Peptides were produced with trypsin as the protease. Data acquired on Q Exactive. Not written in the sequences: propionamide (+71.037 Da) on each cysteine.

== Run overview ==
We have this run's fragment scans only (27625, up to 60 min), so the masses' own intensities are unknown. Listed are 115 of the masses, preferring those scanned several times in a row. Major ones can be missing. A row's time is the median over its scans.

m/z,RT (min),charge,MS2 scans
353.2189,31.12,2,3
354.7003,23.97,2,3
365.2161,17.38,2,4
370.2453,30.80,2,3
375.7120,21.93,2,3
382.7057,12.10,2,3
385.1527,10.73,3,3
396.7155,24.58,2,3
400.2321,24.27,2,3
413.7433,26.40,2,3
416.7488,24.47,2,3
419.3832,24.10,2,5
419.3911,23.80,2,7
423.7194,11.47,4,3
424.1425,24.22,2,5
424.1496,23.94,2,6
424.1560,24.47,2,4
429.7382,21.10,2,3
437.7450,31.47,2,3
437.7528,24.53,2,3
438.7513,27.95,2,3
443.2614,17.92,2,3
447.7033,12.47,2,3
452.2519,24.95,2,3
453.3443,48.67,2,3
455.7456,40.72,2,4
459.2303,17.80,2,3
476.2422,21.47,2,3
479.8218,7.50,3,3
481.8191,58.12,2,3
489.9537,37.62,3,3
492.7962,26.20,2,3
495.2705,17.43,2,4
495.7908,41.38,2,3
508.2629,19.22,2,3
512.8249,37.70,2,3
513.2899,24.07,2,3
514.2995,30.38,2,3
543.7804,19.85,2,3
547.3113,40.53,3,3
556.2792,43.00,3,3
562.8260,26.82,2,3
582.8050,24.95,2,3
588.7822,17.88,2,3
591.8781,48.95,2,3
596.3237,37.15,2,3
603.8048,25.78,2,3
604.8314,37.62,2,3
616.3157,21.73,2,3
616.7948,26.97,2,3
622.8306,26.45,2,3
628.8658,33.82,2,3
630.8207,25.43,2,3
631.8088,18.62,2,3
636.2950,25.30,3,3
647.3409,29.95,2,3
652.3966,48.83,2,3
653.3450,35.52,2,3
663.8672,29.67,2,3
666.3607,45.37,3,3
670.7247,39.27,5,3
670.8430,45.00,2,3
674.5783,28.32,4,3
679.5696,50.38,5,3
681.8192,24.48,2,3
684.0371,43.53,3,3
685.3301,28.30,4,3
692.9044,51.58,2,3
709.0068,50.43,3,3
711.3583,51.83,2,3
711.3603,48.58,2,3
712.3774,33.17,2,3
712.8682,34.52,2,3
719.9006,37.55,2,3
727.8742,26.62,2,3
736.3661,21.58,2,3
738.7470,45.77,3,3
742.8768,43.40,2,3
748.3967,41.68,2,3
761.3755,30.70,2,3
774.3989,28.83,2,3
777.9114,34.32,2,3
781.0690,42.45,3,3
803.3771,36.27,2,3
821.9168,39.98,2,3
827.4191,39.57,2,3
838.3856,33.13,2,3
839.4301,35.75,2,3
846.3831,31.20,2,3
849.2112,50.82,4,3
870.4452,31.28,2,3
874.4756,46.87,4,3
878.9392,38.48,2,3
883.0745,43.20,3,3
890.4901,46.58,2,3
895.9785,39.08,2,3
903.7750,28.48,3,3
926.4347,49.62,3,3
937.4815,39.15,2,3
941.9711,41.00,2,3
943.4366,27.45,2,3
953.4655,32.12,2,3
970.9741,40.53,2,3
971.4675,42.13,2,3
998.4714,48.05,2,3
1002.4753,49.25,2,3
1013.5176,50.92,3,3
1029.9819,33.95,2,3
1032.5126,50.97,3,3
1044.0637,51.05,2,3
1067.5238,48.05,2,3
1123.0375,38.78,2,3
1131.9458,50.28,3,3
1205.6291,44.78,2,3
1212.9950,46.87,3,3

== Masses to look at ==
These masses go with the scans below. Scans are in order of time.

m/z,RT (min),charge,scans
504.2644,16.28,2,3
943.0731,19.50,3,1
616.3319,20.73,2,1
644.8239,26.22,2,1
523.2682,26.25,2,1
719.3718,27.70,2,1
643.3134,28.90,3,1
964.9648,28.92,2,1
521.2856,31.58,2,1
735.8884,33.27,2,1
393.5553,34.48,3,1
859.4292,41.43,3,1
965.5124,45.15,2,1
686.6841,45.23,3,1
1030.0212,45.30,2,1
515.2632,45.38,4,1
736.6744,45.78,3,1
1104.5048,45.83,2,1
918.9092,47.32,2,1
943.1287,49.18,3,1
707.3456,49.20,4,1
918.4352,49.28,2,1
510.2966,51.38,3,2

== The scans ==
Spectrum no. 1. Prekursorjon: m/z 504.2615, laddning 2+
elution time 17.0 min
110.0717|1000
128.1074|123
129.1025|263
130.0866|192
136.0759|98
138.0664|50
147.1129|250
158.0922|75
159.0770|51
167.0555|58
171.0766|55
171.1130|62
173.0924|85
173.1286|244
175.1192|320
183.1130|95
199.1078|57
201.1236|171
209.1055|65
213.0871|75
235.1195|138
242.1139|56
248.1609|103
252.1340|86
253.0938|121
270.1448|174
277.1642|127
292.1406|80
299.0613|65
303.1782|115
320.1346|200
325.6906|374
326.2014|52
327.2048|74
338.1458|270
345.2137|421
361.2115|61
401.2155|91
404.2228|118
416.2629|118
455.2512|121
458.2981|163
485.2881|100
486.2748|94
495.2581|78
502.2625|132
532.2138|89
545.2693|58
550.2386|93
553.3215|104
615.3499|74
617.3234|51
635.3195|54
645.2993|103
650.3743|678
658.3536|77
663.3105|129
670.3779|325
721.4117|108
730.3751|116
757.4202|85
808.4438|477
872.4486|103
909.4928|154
Assignments:
110.0717: Imm-H
345.2137: y3+
670.3779: y6+
338.1458: b3+
129.1025: y1-H2O+
147.1129: y1+
320.1346: b3-H2O+
130.0866: y1-NH3+
458.2981: y4+
663.3105: b6+
404.2228: y7++
645.2993: b6-H2O+
248.1609: y2+
532.2138: b5-H2O+
173.0924: a2+
495.2581: prec-H2O++
327.2048: y3-H2O+
635.3195: a6+
Best match: EAHPDIPTK [probable]
Likely also present: VTSAPHLGAR (2+, m/z 504.78): y1+ 175.1192, b2+ 201.1236, y3+ 303.1782, y4+ 416.2629, y5+ 553.3215, y6+ 650.3743, y7+ 721.4117, y8+ 808.4438, y9+ 909.4928

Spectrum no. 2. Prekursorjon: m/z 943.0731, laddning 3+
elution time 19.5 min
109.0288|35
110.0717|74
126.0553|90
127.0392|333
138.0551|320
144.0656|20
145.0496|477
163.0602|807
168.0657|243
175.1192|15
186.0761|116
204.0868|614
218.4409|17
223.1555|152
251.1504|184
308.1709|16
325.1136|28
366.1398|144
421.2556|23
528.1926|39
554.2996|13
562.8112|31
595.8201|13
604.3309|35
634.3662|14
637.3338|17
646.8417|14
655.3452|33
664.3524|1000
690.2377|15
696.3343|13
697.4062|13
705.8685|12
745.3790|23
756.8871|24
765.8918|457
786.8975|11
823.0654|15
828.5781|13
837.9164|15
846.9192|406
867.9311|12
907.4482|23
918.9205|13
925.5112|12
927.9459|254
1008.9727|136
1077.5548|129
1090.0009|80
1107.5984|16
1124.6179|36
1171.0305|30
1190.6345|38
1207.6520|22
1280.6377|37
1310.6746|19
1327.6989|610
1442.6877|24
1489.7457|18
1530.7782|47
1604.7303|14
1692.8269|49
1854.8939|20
Assignments:
664.3524: Y1++
204.0868: oxonium HexNAc
1327.6989: Y1+
765.8918: Y2++
846.9192: Y3++
138.0551: oxonium HexNAc fragment
927.9459: Y4++
168.0657: oxonium HexNAc-2H2O
251.1504: b2+
223.1555: a2+
366.1398: oxonium HexHexNAc
1008.9727: Y5++
186.0761: oxonium HexNAc-H2O
110.0717: Imm-H
1692.8269: Y3+
1530.7782: Y2+
528.1926: oxonium Hex2HexNAc
1124.6179: Y0+
562.8112: Y0++
421.2556: b4+
1854.8939: Y4+
144.0656: oxonium HexNAc fragment
308.1709: b3+
175.1192: y1+
634.3662: b6+
Best match: HIGINVN[+1702.5813]TTR [probable]

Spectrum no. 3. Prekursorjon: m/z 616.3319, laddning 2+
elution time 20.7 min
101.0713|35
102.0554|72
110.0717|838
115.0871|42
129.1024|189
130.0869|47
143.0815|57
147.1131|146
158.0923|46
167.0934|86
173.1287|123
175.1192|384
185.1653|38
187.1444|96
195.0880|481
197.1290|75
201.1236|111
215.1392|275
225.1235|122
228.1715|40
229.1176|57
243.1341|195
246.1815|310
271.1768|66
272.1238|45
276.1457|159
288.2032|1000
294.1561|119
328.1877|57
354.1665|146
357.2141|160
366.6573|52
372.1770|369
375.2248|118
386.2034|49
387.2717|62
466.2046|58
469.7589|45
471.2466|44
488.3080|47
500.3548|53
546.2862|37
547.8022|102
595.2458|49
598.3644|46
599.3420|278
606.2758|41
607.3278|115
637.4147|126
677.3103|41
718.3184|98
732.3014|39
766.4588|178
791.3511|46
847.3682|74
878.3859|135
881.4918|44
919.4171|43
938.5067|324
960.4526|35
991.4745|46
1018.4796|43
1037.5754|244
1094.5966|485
Assignments:
288.2032: y2+
110.0717: Imm-H
1094.5966: y10+
195.0880: b2+
175.1192: y1+
938.5067: y8+
1037.5754: y9+
766.4588: y6+
276.1457: b3-H2O+
637.4147: y5+
294.1561: b3+
607.3278: prec-H2O++
547.8022: y10++
167.0934: a2+
102.0554: Imm-E
271.1768: y2-NH3+
387.2717: y3+
466.2046: b5+
500.3548: y4+
366.6573: b7++
595.2458: b6+
158.0923: y1-NH3+
272.1238: internal VGD
469.7589: y8++
881.4918: y7+
732.3014: b7+
Best match: HGVGDEHIVLR [secure]
Likely also present: ELISNASDAADK (2+, m/z 617.30): y1+ 147.1131, b2+ 243.1341, y6+ 606.2758, y7+ 677.3103, y8+ 791.3511, y9+ 878.3859, y10+ 991.4745

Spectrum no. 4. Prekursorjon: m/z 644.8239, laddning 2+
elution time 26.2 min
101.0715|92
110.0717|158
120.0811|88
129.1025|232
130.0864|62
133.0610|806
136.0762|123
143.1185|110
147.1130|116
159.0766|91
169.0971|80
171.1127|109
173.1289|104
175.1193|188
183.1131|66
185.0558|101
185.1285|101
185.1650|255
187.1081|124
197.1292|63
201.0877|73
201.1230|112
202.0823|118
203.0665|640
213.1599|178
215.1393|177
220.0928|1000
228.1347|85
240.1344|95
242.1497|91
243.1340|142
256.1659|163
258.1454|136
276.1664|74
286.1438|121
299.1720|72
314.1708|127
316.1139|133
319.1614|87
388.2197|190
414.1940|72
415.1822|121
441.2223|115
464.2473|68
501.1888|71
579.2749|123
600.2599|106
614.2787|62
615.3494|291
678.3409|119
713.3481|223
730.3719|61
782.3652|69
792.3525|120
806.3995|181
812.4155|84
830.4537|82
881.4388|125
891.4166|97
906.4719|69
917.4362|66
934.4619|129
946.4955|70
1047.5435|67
Assignments:
220.0928: y2+
133.0610: y1+
203.0665: y2-NH3+
185.1650: a2+
713.3481: b7+
213.1599: b2+
258.1454: internal AVS
316.1139: internal DEA
881.4388: b9-H2O+
415.1822: internal DEAV
202.0823: y2-H2O+
240.1344: internal AVS-H2O
101.0715: Imm-Q
319.1614: y3+
812.4155: b8+
299.1720: internal IGQ
Best match: VIGQDEAVSAVSN [secure]

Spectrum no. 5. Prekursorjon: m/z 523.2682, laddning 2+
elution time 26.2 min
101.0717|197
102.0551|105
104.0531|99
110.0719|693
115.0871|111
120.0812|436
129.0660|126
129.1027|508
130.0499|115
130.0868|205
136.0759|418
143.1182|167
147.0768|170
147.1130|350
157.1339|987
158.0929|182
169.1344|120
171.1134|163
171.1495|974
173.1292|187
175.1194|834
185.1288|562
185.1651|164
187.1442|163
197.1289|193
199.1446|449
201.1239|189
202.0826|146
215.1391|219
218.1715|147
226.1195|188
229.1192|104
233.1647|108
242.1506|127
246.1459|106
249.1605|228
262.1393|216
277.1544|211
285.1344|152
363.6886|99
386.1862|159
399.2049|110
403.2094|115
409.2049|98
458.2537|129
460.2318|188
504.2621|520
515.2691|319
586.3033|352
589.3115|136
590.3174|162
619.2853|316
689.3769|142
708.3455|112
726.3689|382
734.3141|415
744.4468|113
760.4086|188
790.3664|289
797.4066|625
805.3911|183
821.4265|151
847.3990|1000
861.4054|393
Assignments:
847.3990: y7+
171.1495: a2+
175.1194: y1+
504.2621: y4+
199.1446: b2+
734.3141: y6+
619.2853: y5+
158.0929: y1-NH3+
386.1862: y3-NH3+
403.2094: y3+
104.0531: Imm-M
Best match: VVLDDTPMR [probable]

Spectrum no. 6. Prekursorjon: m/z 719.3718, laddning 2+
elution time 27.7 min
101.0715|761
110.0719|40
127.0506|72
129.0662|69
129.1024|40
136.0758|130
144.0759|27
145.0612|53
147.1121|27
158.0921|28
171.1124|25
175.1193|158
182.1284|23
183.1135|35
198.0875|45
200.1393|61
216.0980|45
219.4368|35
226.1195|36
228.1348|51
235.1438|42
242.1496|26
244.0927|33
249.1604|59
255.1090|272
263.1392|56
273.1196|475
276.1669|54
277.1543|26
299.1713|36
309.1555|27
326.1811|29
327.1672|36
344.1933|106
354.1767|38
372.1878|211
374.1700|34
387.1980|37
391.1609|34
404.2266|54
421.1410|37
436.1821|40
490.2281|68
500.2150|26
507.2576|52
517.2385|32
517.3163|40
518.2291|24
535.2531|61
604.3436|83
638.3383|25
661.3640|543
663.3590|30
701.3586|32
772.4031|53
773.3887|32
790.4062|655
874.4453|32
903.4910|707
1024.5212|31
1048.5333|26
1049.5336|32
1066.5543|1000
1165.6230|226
Assignments:
1066.5543: y9+
101.0715: Imm-Q
903.4910: y8+
790.4062: y7+
661.3640: y6+
273.1196: b3+
255.1090: b3-H2O+
1165.6230: y10+
372.1878: b4+
175.1193: y1+
136.0758: Imm-Y
344.1933: a4+
604.3436: y5+
127.0506: b2-H2O+
535.2531: b5+
200.1393: internal QV-CO
249.1604: internal YI-CO
263.1392: internal VY
404.2266: y3+
276.1669: y2+
145.0612: b2+
772.4031: y7-H2O+
507.2576: a5+
228.1348: internal QV
198.0875: internal SQ-H2O
216.0980: internal SQ
235.1438: internal VY-CO
354.1767: b4-H2O+
387.1980: y3-NH3+
1049.5336: y9-NH3+
517.2385: b5-H2O+
158.0921: y1-NH3+
242.1496: internal LQ
277.1543: internal YI
638.3383: y11-H2O++
518.2291: b5-NH3+
Best match: GSQVYIEGSLQTR [secure]

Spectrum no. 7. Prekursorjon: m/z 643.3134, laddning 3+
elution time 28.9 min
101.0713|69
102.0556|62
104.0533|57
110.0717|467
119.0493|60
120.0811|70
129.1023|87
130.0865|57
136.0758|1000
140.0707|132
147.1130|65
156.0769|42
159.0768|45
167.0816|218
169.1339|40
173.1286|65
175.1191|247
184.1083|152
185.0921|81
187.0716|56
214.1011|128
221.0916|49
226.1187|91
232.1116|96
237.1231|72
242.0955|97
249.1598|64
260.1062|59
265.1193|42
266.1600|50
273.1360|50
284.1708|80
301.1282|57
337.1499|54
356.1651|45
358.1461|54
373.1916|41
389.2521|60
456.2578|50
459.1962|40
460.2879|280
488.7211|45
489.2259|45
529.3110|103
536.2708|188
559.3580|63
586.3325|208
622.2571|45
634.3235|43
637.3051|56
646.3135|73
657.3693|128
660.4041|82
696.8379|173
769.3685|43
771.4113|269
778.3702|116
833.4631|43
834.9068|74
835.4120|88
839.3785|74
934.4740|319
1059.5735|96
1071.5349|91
Assignments:
136.0758: Imm-Y
110.0717: Imm-H
934.4740: y9+
771.4113: y8+
175.1191: y1+
167.0816: internal PS-H2O
586.3325: y6+
536.2708: y10++
696.8379: y13++
657.3693: y7+
778.3702: y14++
529.3110: y5+
242.0955: b2-H2O+
232.1116: a2+
226.1187: internal AGP
1071.5349: y10+
835.4120: y15++ 13C
185.0921: internal PS
834.9068: y15++
839.3785: b7-H2O+
646.3135: y12++
237.1231: internal YT-CO
101.0713: a1+
260.1062: b2+
301.1282: internal YH
104.0533: Imm-M
637.3051: b5+
273.1360: internal YH-CO
221.0916: internal GY
489.2259: b8-H2O++ 13C
488.7211: b8-H2O++
159.0768: internal TG
356.1651: b3-NH3+
769.3685: y14-H2O++
265.1193: internal YT
373.1916: b3+
459.1962: internal TGYH
Best match: QMLYTGYHYNAGPSAVR [secure]

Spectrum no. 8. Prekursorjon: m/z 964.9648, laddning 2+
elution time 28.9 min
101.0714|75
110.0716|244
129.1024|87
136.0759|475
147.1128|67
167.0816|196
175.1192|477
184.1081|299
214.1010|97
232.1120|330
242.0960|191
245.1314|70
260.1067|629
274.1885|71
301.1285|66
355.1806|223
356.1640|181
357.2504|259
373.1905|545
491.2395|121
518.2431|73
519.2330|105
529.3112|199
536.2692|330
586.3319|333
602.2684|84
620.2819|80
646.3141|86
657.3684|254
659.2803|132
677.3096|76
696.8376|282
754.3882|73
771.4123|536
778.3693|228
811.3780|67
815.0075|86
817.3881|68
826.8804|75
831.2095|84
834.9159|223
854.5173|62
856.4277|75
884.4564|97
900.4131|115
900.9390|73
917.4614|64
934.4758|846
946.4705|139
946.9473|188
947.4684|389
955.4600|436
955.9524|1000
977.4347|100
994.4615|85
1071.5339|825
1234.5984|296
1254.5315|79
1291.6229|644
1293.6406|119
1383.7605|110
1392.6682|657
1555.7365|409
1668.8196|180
Assignments:
955.9524: prec-NH3++
934.4758: y9+
1071.5339: y10+
1392.6682: y13+
1291.6229: y12+
260.1067: b2+
373.1905: b3+
771.4123: y8+
175.1192: y1+
136.0759: Imm-Y
955.4600: prec-H2O++
1555.7365: y14+
586.3319: y6+
536.2692: y10++
232.1120: a2+
1234.5984: y11+
696.8376: y13++
657.3684: y7+
110.0716: Imm-H
778.3693: y14++
834.9159: y15++
355.1806: b3-H2O+
529.3112: y5+
242.0960: b2-H2O+
356.1640: b3-NH3+
1668.8196: y15+
519.2330: b4-NH3+
646.3141: y12++
620.2819: b5-NH3+
1254.5315: b10-NH3+
101.0714: a1+
754.3882: y8-NH3+
518.2431: b4-H2O+
274.1885: y2+
245.1314: internal ML
301.1285: internal YH
Best match: QMLYTGYHYNAGPSAVR isolated at M+1 [secure]

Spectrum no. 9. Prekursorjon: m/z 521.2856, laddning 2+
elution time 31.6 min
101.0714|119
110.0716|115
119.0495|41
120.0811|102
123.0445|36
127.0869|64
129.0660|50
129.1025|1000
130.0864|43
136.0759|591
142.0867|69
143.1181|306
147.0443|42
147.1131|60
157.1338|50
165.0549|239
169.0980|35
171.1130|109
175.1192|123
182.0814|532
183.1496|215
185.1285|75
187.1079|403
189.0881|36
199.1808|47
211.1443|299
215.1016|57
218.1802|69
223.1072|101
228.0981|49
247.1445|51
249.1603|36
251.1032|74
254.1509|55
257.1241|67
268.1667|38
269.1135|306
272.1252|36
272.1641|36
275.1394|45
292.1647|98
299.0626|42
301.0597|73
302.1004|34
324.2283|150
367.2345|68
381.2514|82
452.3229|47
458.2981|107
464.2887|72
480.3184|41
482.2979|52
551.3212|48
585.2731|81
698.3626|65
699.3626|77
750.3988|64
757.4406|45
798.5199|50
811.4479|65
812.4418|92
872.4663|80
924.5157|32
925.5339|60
Assignments:
136.0759: Imm-Y
182.0814: y1+
269.1135: y2+
324.2283: internal PLL
292.1647: b2+
381.2514: internal PLLG
251.1032: y2-H2O+
750.3988: y7+
482.2979: internal PLLGT
452.3229: internal KPLL
275.1394: b2-NH3+
Best match: YKPLLGTSY [outside chance]

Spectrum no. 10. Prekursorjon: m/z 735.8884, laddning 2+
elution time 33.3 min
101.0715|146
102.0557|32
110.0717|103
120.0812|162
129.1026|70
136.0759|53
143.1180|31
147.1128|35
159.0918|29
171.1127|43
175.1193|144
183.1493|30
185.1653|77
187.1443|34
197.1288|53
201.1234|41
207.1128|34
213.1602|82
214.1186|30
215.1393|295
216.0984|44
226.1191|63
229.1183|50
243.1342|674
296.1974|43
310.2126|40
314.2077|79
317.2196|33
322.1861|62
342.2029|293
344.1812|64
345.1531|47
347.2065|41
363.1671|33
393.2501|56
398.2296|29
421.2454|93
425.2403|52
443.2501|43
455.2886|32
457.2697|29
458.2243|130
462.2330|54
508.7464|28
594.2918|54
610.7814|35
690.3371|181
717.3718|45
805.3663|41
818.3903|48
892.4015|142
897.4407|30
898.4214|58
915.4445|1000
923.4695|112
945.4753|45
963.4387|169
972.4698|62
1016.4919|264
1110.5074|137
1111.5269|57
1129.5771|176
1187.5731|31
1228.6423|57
Assignments:
915.4445: y8+
243.1342: b2+
215.1393: a2+
342.2029: b3+
1016.4919: y9+
690.3371: y6+
1129.5771: y10+
101.0715: Imm-Q
175.1193: y1+
458.2243: y8++
213.1602: internal VL
314.2077: a3+
185.1653: internal VL-CO
226.1191: internal PQ
898.4214: y8-NH3+
1228.6423: y11+
229.1183: internal EV
818.3903: y7+
443.2501: internal EVLT
201.1234: internal EV-CO
102.0557: Imm-E
455.2886: b4+
897.4407: y8-H2O+
159.0918: Imm-W
508.7464: y9++
Best match: LEVLTPQGGSWQR [secure]

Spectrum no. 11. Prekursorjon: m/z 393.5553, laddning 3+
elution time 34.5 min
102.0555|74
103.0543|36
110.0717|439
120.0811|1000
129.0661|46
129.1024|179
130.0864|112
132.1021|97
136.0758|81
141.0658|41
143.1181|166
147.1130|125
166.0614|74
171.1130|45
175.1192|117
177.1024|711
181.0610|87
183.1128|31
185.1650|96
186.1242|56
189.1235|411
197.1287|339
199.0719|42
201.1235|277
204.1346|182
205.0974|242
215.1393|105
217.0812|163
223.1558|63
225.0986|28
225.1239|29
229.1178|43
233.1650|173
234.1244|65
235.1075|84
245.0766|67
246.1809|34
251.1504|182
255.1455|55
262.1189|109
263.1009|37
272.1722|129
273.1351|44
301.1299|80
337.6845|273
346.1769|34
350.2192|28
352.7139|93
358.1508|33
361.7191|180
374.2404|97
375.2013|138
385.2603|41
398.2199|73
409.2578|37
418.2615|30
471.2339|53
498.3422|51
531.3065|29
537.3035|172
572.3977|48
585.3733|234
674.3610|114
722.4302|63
Assignments:
110.0717: Imm-H
585.3733: y5+
361.7191: y6++
217.0812: a2+
272.1722: y2+
175.1192: y1+
352.7139: y6-H2O++
102.0555: Imm-E
245.0766: b2+
722.4302: y6+
255.1455: y2-NH3+
498.3422: y4+
385.2603: y3+
409.2578: y7-H2O++
418.2615: y7++
350.2192: internal VLH
Best match: DEVLHSLLPR [secure]

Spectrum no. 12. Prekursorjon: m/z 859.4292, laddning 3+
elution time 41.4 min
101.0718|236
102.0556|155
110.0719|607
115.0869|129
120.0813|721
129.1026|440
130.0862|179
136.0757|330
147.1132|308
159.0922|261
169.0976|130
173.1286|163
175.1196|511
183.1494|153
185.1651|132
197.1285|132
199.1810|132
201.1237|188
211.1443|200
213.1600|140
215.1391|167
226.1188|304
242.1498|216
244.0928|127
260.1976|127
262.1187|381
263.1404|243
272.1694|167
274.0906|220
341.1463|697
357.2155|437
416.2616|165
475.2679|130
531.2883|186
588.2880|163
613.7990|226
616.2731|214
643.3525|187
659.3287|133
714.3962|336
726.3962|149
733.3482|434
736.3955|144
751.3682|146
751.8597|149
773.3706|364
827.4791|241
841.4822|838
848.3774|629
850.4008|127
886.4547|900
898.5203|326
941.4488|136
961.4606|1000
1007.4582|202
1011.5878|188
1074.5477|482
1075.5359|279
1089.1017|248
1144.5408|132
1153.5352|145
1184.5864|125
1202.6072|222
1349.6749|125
Assignments:
961.4606: y8+
886.4547: b8+
120.0813: Imm-F
341.1463: internal PQD
848.3774: y7+
110.0719: Imm-H
175.1196: y1+
1074.5477: y9+
733.3482: y6+
773.3706: b7+
226.1188: internal PQ
101.0718: Imm-Q
613.7990: b11++
1202.6072: y10+
242.1498: internal QI
616.2731: internal PQDFQ
211.1443: internal LP
531.2883: y4+
416.2616: y3+
588.2880: b5+
102.0556: Imm-E
183.1494: internal LP-CO
751.3682: b13++
659.3287: b6+
1144.5408: b20++
244.0928: internal QD
1349.6749: y11+
1184.5864: y10-H2O+
Best match: AHHLEANLPQDFQILDSDDQLR isolated at M+1 [secure]

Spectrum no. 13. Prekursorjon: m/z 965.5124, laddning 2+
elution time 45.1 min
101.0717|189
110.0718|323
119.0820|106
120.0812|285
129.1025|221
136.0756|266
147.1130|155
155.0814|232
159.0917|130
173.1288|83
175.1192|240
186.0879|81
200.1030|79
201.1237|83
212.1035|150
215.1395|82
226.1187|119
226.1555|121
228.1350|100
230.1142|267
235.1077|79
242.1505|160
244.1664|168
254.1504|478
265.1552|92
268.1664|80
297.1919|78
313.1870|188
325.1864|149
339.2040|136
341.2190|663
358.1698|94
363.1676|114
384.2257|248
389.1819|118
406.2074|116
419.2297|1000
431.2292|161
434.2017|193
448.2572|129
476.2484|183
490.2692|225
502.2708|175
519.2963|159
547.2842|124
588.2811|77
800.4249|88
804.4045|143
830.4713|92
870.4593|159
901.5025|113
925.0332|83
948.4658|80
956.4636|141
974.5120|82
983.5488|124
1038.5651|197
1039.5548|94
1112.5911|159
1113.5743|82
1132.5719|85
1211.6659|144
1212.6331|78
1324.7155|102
Assignments:
341.2190: y3+
120.0812: Imm-F
230.1142: b2+
490.2692: internal QTFL
129.1025: y1-H2O+
101.0717: Imm-Q
244.1664: y2+
1112.5911: y10+
870.4593: y8+
147.1130: y1+
212.1035: b2-H2O+
1211.6659: y11+
983.5488: y9+
226.1555: y2-H2O+
1324.7155: y12+
358.1698: b3+
800.4249: b7-H2O+
588.2811: b5-H2O+
Best match: TQQTFLVEIGTEELPPK [secure]

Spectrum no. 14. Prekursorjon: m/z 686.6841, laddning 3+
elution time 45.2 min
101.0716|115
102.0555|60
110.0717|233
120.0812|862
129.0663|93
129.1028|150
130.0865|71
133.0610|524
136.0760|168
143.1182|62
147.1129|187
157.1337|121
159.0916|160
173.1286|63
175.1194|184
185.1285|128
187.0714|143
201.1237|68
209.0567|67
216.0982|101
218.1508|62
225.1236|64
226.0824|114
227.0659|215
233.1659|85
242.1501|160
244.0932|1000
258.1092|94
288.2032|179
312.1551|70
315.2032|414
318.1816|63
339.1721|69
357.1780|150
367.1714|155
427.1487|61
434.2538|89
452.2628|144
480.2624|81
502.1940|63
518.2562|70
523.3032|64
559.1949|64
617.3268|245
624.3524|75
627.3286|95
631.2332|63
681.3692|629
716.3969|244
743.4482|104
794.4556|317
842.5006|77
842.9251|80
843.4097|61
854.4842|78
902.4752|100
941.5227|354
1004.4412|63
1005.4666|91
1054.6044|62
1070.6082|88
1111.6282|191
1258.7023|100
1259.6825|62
Assignments:
244.0932: b2+
120.0812: Imm-F
681.3692: y7+
315.2032: y3+
941.5227: y9+
794.4556: y8+
110.0717: Imm-H
227.0659: b2-NH3+
1111.6282: y11+
147.1129: y1+
242.1501: internal QL
367.1714: internal GTAH
357.1780: b3+
129.1028: y1-H2O+
452.2628: y4+
187.0714: internal EG
101.0716: Imm-Q
226.0824: b2-H2O+
216.0982: a2+
1258.7023: y12+
258.1092: internal QE
434.2538: y4-H2O+
842.9251: y16-NH3++
624.3524: y6+
130.0865: y1-NH3+
201.1237: y2-NH3+
523.3032: y5+
318.1816: internal FGL
1004.4412: b9+
218.1508: y2+
1054.6044: y10+
102.0555: Imm-E
Best match: DQLQEGEFGLFLGTAHPAK [secure]

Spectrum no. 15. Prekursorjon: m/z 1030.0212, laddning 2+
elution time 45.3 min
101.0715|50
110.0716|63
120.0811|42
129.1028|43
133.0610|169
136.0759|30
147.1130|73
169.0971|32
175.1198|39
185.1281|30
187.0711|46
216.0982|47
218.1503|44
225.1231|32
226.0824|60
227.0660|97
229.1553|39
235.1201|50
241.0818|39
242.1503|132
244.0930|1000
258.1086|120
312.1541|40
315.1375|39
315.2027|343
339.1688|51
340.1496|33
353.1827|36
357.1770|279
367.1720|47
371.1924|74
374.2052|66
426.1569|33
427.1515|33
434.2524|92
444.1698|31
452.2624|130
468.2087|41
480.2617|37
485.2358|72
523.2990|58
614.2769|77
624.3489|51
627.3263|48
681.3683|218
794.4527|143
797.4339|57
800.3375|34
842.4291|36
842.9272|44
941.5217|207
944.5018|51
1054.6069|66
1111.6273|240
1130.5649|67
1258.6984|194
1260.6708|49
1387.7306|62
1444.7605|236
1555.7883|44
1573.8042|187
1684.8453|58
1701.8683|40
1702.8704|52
Assignments:
244.0930: b2+
315.2027: y3+
357.1770: b3+
1111.6273: y11+
1444.7605: y14+
681.3683: y7+
941.5217: y9+
1258.6984: y12+
1573.8042: y15+
794.4527: y8+
242.1503: internal QL
452.2624: y4+
258.1086: internal QE
227.0660: b2-NH3+
434.2524: y4-H2O+
614.2769: b5+
371.1924: internal LQE
147.1130: y1+
485.2358: b4+
1054.6069: y10+
110.0716: Imm-H
1387.7306: y13+
226.0824: b2-H2O+
1684.8453: y16-NH3+
523.2990: y5+
1702.8704: y16+ 13C
624.3489: y6+
339.1688: b3-H2O+
235.1201: internal HP
101.0715: Imm-Q
367.1720: internal GTAH
216.0982: a2+
187.0711: internal EG
842.9272: y16-NH3++
218.1503: y2+
1555.7883: y15-H2O+
129.1028: y1-H2O+
120.0811: Imm-F
468.2087: b4-NH3+
1701.8683: y16+
353.1827: internal LQE-H2O
842.4291: y16-H2O++
800.3375: b7+
340.1496: b3-NH3+
169.0971: internal PA
444.1698: internal QEGE
Best match: DQLQEGEFGLFLGTAHPAK isolated at M+1 [secure]

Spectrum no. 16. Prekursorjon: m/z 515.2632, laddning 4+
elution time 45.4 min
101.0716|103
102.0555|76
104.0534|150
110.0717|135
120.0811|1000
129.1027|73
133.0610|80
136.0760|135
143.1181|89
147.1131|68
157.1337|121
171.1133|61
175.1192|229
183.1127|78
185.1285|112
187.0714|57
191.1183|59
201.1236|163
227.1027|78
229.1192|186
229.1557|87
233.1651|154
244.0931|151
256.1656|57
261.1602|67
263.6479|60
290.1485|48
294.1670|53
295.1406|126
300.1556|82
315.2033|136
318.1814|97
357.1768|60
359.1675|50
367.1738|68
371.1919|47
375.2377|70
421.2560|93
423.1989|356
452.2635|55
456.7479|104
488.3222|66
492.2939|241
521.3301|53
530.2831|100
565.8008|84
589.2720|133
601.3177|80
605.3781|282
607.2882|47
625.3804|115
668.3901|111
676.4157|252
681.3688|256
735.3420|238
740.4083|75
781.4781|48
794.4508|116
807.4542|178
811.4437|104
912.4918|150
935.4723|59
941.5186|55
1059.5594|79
Same neutral mass as scan 14, at another charge and at about the same time. Recurring here: scan 14's b2+, b3+, y1+, y3+, y4+, y7+, y8+ and y9+.
Assignments:
120.0811: Imm-F
681.3688: y7+
201.1236: y2-NH3+
244.0931: b2+
315.2033: y3+
110.0717: Imm-H
794.4508: y8+
101.0716: Imm-Q
318.1814: internal FGL
102.0555: Imm-E
129.1027: y1-H2O+
367.1738: internal GTAH
147.1131: y1+
357.1768: b3+
941.5186: y9+
452.2635: y4+
371.1919: internal LQE
Best match: DQLQEGEFGLFLGTAHPAK [probable]

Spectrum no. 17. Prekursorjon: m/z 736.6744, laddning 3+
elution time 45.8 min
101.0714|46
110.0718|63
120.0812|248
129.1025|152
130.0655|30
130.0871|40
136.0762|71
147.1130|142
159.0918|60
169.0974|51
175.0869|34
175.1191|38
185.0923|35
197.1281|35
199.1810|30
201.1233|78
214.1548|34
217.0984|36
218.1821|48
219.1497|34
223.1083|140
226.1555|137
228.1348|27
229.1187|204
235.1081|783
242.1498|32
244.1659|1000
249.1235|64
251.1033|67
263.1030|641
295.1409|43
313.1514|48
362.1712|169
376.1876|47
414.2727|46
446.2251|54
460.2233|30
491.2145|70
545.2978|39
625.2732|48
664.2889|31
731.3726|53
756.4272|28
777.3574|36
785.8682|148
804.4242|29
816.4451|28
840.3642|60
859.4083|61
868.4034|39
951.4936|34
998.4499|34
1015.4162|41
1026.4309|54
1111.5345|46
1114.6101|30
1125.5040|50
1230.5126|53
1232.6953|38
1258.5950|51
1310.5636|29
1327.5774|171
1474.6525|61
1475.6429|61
Assignments:
244.1659: y2+
235.1081: a2+
263.1030: b2+
120.0812: Imm-F
229.1187: internal VE
362.1712: b3+
129.1025: y1-H2O+
785.8682: y13++
147.1130: y1+
226.1555: y2-H2O+
201.1233: internal VE-CO
491.2145: b4+
110.0718: Imm-H
859.4083: y14++
159.0918: Imm-W
446.2251: y4+
731.3726: y6+
1258.5950: y10+
313.1514: internal PSQ
376.1876: internal FVE
101.0714: Imm-Q
295.1409: internal PSQ-H2O
130.0871: y1-NH3+
545.2978: y5+
777.3574: y13-NH3++
185.0923: internal PS
460.2233: internal FPSQ
Best match: DFVEFPSQFNEHWVSDPK [secure]

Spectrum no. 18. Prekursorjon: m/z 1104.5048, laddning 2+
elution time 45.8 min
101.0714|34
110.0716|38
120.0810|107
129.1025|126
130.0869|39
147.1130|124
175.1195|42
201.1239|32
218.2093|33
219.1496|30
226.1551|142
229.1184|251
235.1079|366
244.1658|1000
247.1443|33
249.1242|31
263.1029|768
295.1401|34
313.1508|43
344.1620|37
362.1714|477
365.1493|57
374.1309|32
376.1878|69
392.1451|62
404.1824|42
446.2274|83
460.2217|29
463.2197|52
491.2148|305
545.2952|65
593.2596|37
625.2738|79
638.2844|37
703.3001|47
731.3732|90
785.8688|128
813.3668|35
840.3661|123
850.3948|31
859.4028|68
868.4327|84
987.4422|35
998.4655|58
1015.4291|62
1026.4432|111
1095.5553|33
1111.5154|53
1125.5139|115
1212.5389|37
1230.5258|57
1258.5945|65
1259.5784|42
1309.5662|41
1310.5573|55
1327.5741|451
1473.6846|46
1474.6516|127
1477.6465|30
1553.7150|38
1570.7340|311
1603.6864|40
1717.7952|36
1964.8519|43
The same neutral mass as scan 17, in a different charge state and at about the same time. The peaks in common include that scan's y1+, y2+, y4+, y5+, y6+, y10+, y13++ and y14++.
Assignments:
244.1658: y2+
263.1029: b2+
362.1714: b3+
235.1079: a2+
1570.7340: y13+
491.2148: b4+
229.1184: internal VE
226.1551: y2-H2O+
785.8688: y13++
129.1025: y1-H2O+
147.1130: y1+
120.0810: Imm-F
731.3732: y6+
868.4327: y7+
446.2274: y4+
376.1878: internal FVE
859.4028: y14++
545.2952: y5+
1258.5945: y10+
1111.5154: y9+
463.2197: a4+
1473.6846: y12+
1964.8519: b16+
313.1508: internal PSQ
130.0869: y1-NH3+
110.0716: Imm-H
1553.7150: y13-NH3+
638.2844: b5+
344.1620: b3-H2O+
1717.7952: y14+
101.0714: Imm-Q
295.1401: internal PSQ-H2O
247.1443: internal FV
201.1239: internal VE-CO
850.3948: y14-H2O++
219.1496: internal FV-CO
1477.6465: b12+
460.2217: internal FPSQ
Best match: DFVEFPSQFNEHWVSDPK [secure]

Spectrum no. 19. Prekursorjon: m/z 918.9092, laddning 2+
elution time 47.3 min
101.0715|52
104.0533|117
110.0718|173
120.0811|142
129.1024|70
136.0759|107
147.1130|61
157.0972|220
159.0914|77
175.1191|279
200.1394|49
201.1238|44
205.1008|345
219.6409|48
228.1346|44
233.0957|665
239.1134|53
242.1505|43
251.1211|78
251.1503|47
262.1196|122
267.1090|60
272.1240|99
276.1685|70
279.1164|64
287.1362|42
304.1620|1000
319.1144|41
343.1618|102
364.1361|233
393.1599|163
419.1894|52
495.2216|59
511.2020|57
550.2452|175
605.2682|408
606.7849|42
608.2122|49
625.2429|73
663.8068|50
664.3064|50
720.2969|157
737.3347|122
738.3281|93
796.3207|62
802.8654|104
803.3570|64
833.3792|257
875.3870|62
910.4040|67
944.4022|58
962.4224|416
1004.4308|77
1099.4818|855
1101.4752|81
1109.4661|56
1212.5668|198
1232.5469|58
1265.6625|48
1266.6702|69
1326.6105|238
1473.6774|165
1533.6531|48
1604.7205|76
Assignments:
304.1620: y2+
1099.4818: y8+
233.0957: b2+
962.4224: y7+
605.2682: y4+
205.1008: a2+
175.1191: y1+
833.3792: y6+
1326.6105: y10+
364.1361: b3+
1212.5668: y9+
550.2452: y8++
110.0718: Imm-H
1473.6774: y11+
393.1599: internal MFN
720.2969: y5+
120.0811: Imm-F
262.1196: internal FN
104.0533: Imm-M
802.8654: y12++
738.3281: b6+
251.1211: internal MF-CO
159.0914: Imm-W
1004.4308: b8+
1604.7205: y12+
625.2429: b5+
279.1164: internal MF
875.3870: b7+
267.1090: internal HE
495.2216: internal HELD
1232.5469: b10+
511.2020: b4+
239.1134: internal HE-CO
419.1894: y3+
664.3064: y10++ 13C
663.8068: y10++
200.1394: internal NI-CO
1533.6531: b12+
251.1503: internal IH
228.1346: internal NI
606.7849: y9++
287.1362: y2-NH3+
Best match: TMMFNIHELDWDER [secure]

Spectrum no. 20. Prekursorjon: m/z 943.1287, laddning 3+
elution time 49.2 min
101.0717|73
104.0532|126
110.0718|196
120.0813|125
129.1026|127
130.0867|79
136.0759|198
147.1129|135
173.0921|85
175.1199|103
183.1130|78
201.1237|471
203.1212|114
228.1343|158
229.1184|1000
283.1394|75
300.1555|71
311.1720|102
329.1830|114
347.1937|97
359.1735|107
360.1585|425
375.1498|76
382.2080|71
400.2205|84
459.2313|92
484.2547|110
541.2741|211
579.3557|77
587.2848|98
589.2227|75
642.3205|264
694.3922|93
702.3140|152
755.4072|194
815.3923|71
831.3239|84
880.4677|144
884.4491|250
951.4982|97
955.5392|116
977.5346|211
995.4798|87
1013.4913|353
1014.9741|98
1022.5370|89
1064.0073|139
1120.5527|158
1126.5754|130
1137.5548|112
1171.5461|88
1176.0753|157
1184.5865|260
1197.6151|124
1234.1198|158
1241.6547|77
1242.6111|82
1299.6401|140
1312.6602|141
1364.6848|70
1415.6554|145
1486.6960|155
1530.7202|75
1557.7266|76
Assignments:
229.1184: b2+
201.1237: a2+
360.1585: b3+
1013.4913: y9+
642.3205: y6+
1184.5865: y21++
884.4491: y8+
541.2741: y5+
110.0718: Imm-H
755.4072: y7+
228.1343: internal VQ
1234.1198: y22++
1120.5527: y20++
1176.0753: y21-NH3++
1312.6602: y12+
1299.6401: y23++
1064.0073: y19++
147.1129: y1+
1126.5754: y10+
129.1026: y1-H2O+
104.0532: Imm-M
1197.6151: y11+
955.5392: b8+
329.1830: y3-H2O+
484.2547: y4+
359.1735: internal MVQ
587.2848: b5+
347.1937: y3+
459.2313: b4+
995.4798: y9-H2O+
130.0867: y1-NH3+
1530.7202: y14+
101.0717: Imm-Q
815.3923: b14++
300.1555: internal DAL
Best match: VEMVQIVRPEDSMDALEELTGHAEK isolated at M+1 [secure]

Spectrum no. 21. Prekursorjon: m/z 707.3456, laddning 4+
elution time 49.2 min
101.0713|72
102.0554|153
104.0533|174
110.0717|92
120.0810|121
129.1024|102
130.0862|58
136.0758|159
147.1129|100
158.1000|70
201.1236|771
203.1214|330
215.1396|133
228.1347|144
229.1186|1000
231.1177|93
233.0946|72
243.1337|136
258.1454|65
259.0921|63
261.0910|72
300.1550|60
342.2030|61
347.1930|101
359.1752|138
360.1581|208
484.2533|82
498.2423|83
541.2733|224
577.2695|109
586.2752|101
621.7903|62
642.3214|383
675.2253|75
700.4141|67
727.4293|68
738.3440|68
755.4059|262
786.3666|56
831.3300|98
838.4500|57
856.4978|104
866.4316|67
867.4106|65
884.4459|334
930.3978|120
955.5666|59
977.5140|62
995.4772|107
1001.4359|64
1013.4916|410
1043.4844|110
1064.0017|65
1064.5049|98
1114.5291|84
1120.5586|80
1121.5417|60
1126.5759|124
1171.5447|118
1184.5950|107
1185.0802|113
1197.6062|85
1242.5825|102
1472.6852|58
Assignments:
229.1186: b2+
201.1236: a2+
1013.4916: y9+
642.3214: y6+
884.4459: y8+
203.1214: internal MV-CO
755.4059: y7+
541.2733: y5+
360.1581: b3+
104.0533: Imm-M
102.0554: Imm-E
228.1347: internal VQ
359.1752: internal MVQ
243.1337: internal LE
215.1396: internal LT
1126.5759: y10+
995.4772: y9-H2O+
129.1024: y1-H2O+
347.1930: y3+
147.1129: y1+
1064.5049: y19++ 13C
231.1177: internal MV
110.0717: Imm-H
1197.6062: y11+
498.2423: y9-H2O++
484.2533: y4+
1120.5586: y20++
675.2253: internal PEDSMD
233.0946: internal EM-CO
101.0713: Imm-Q
261.0910: internal EM
866.4316: y8-H2O+
258.1454: y2-H2O+
1064.0017: y19++
259.0921: internal EE
300.1550: internal DAL
130.0862: y1-NH3+
Best match: VEMVQIVRPEDSMDALEELTGHAEK [secure]

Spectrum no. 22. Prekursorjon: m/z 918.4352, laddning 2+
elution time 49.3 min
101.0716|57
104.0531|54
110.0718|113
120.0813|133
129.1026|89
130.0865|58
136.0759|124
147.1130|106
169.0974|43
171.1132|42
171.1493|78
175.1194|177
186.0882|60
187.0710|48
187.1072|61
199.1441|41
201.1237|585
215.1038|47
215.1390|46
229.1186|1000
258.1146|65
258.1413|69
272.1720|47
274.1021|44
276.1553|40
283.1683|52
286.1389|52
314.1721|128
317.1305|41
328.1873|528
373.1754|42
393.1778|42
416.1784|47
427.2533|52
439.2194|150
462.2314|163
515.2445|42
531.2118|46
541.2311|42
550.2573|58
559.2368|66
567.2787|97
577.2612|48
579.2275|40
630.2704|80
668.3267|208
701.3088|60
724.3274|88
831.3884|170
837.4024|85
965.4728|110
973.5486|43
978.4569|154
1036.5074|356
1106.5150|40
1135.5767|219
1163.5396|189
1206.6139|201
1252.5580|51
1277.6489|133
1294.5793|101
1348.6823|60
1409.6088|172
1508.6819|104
Assignments:
229.1186: b2+
201.1237: a2+
328.1873: b3+
668.3267: y5+
1163.5396: y9+
1409.6088: y11+
831.3884: y6+
978.4569: y7+
439.2194: y3+
120.0813: Imm-F
314.1721: internal VVD
136.0759: Imm-Y
147.1130: y1+
1508.6819: y12+
1294.5793: y10+
567.2787: y4+
129.1026: y1-H2O+
171.1493: internal VV-CO
187.1072: internal VD-CO
186.0882: internal GQ
130.0865: y1-NH3+
550.2573: y4-NH3+
101.0716: Imm-Q
104.0531: Imm-M
427.2533: b4+
1252.5580: b11-NH3+
215.1038: internal VD
393.1778: internal YTQ
199.1441: internal VV
317.1305: internal MGQ
1106.5150: y8+
276.1553: y2+
Best match: DLVVDMGQFYTQYEK [secure]

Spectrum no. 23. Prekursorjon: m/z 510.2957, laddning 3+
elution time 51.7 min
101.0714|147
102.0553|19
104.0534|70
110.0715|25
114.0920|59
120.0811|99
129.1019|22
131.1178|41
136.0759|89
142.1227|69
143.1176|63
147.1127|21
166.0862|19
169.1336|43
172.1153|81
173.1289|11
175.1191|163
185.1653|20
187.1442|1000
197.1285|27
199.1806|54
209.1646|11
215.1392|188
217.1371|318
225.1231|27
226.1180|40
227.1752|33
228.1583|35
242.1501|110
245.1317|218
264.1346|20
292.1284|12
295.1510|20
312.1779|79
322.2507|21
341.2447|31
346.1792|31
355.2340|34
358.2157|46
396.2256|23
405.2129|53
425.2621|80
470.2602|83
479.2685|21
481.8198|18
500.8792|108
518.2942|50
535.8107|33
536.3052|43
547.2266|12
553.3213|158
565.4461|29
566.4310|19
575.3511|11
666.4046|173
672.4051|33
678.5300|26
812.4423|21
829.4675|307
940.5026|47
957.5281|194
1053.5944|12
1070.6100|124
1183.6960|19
Assignments:
187.1442: a2+
217.1371: internal IM-CO
829.4675: y6+
245.1317: internal IM
957.5281: y7+
215.1392: b2+
666.4046: y5+
175.1191: y1+
553.3213: y4+
101.0714: Imm-Q
1070.6100: y8+
242.1501: internal LQ
136.0759: Imm-Y
425.2621: y3+
312.1779: y2+
104.0534: Imm-M
199.1806: internal LL-CO
405.2129: internal LQY
518.2942: internal LLQY
940.5026: y7-NH3+
358.2157: internal IML
355.2340: internal LLQ
535.8107: y8++
227.1752: internal LL
346.1792: b3+
197.1285: b2-H2O+
110.0715: Imm-H
479.2685: y7++
812.4423: y6-NH3+
264.1346: internal QY-CO
295.1510: y2-NH3+
1183.6960: y9+
1053.5944: y8-NH3+
292.1284: internal QY
Best match: TIMLLQYLQIHR [secure]

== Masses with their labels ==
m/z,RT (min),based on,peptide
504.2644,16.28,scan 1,EAHPDIPTK
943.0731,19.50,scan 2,HIGINVN[+1702.5813]TTR
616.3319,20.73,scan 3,HGVGDEHIVLR
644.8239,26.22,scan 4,VIGQDEAVSAVSN
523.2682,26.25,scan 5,VVLDDTPMR
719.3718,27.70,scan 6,GSQVYIEGSLQTR
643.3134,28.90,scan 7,QMLYTGYHYNAGPSAVR
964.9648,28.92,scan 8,QMLYTGYHYNAGPSAVR isolated at M+1
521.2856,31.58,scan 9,YKPLLGTSY (only a guess)
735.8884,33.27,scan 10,LEVLTPQGGSWQR
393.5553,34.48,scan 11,DEVLHSLLPR
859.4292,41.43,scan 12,AHHLEANLPQDFQILDSDDQLR isolated at M+1
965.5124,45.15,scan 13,TQQTFLVEIGTEELPPK
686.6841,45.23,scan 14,DQLQEGEFGLFLGTAHPAK
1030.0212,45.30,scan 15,DQLQEGEFGLFLGTAHPAK isolated at M+1
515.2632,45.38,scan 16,DQLQEGEFGLFLGTAHPAK
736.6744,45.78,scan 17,DFVEFPSQFNEHWVSDPK
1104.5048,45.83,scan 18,DFVEFPSQFNEHWVSDPK
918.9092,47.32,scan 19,TMMFNIHELDWDER
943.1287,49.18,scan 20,VEMVQIVRPEDSMDALEELTGHAEK isolated at M+1
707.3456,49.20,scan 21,VEMVQIVRPEDSMDALEELTGHAEK
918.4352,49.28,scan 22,DLVVDMGQFYTQYEK
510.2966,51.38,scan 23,TIMLLQYLQIHR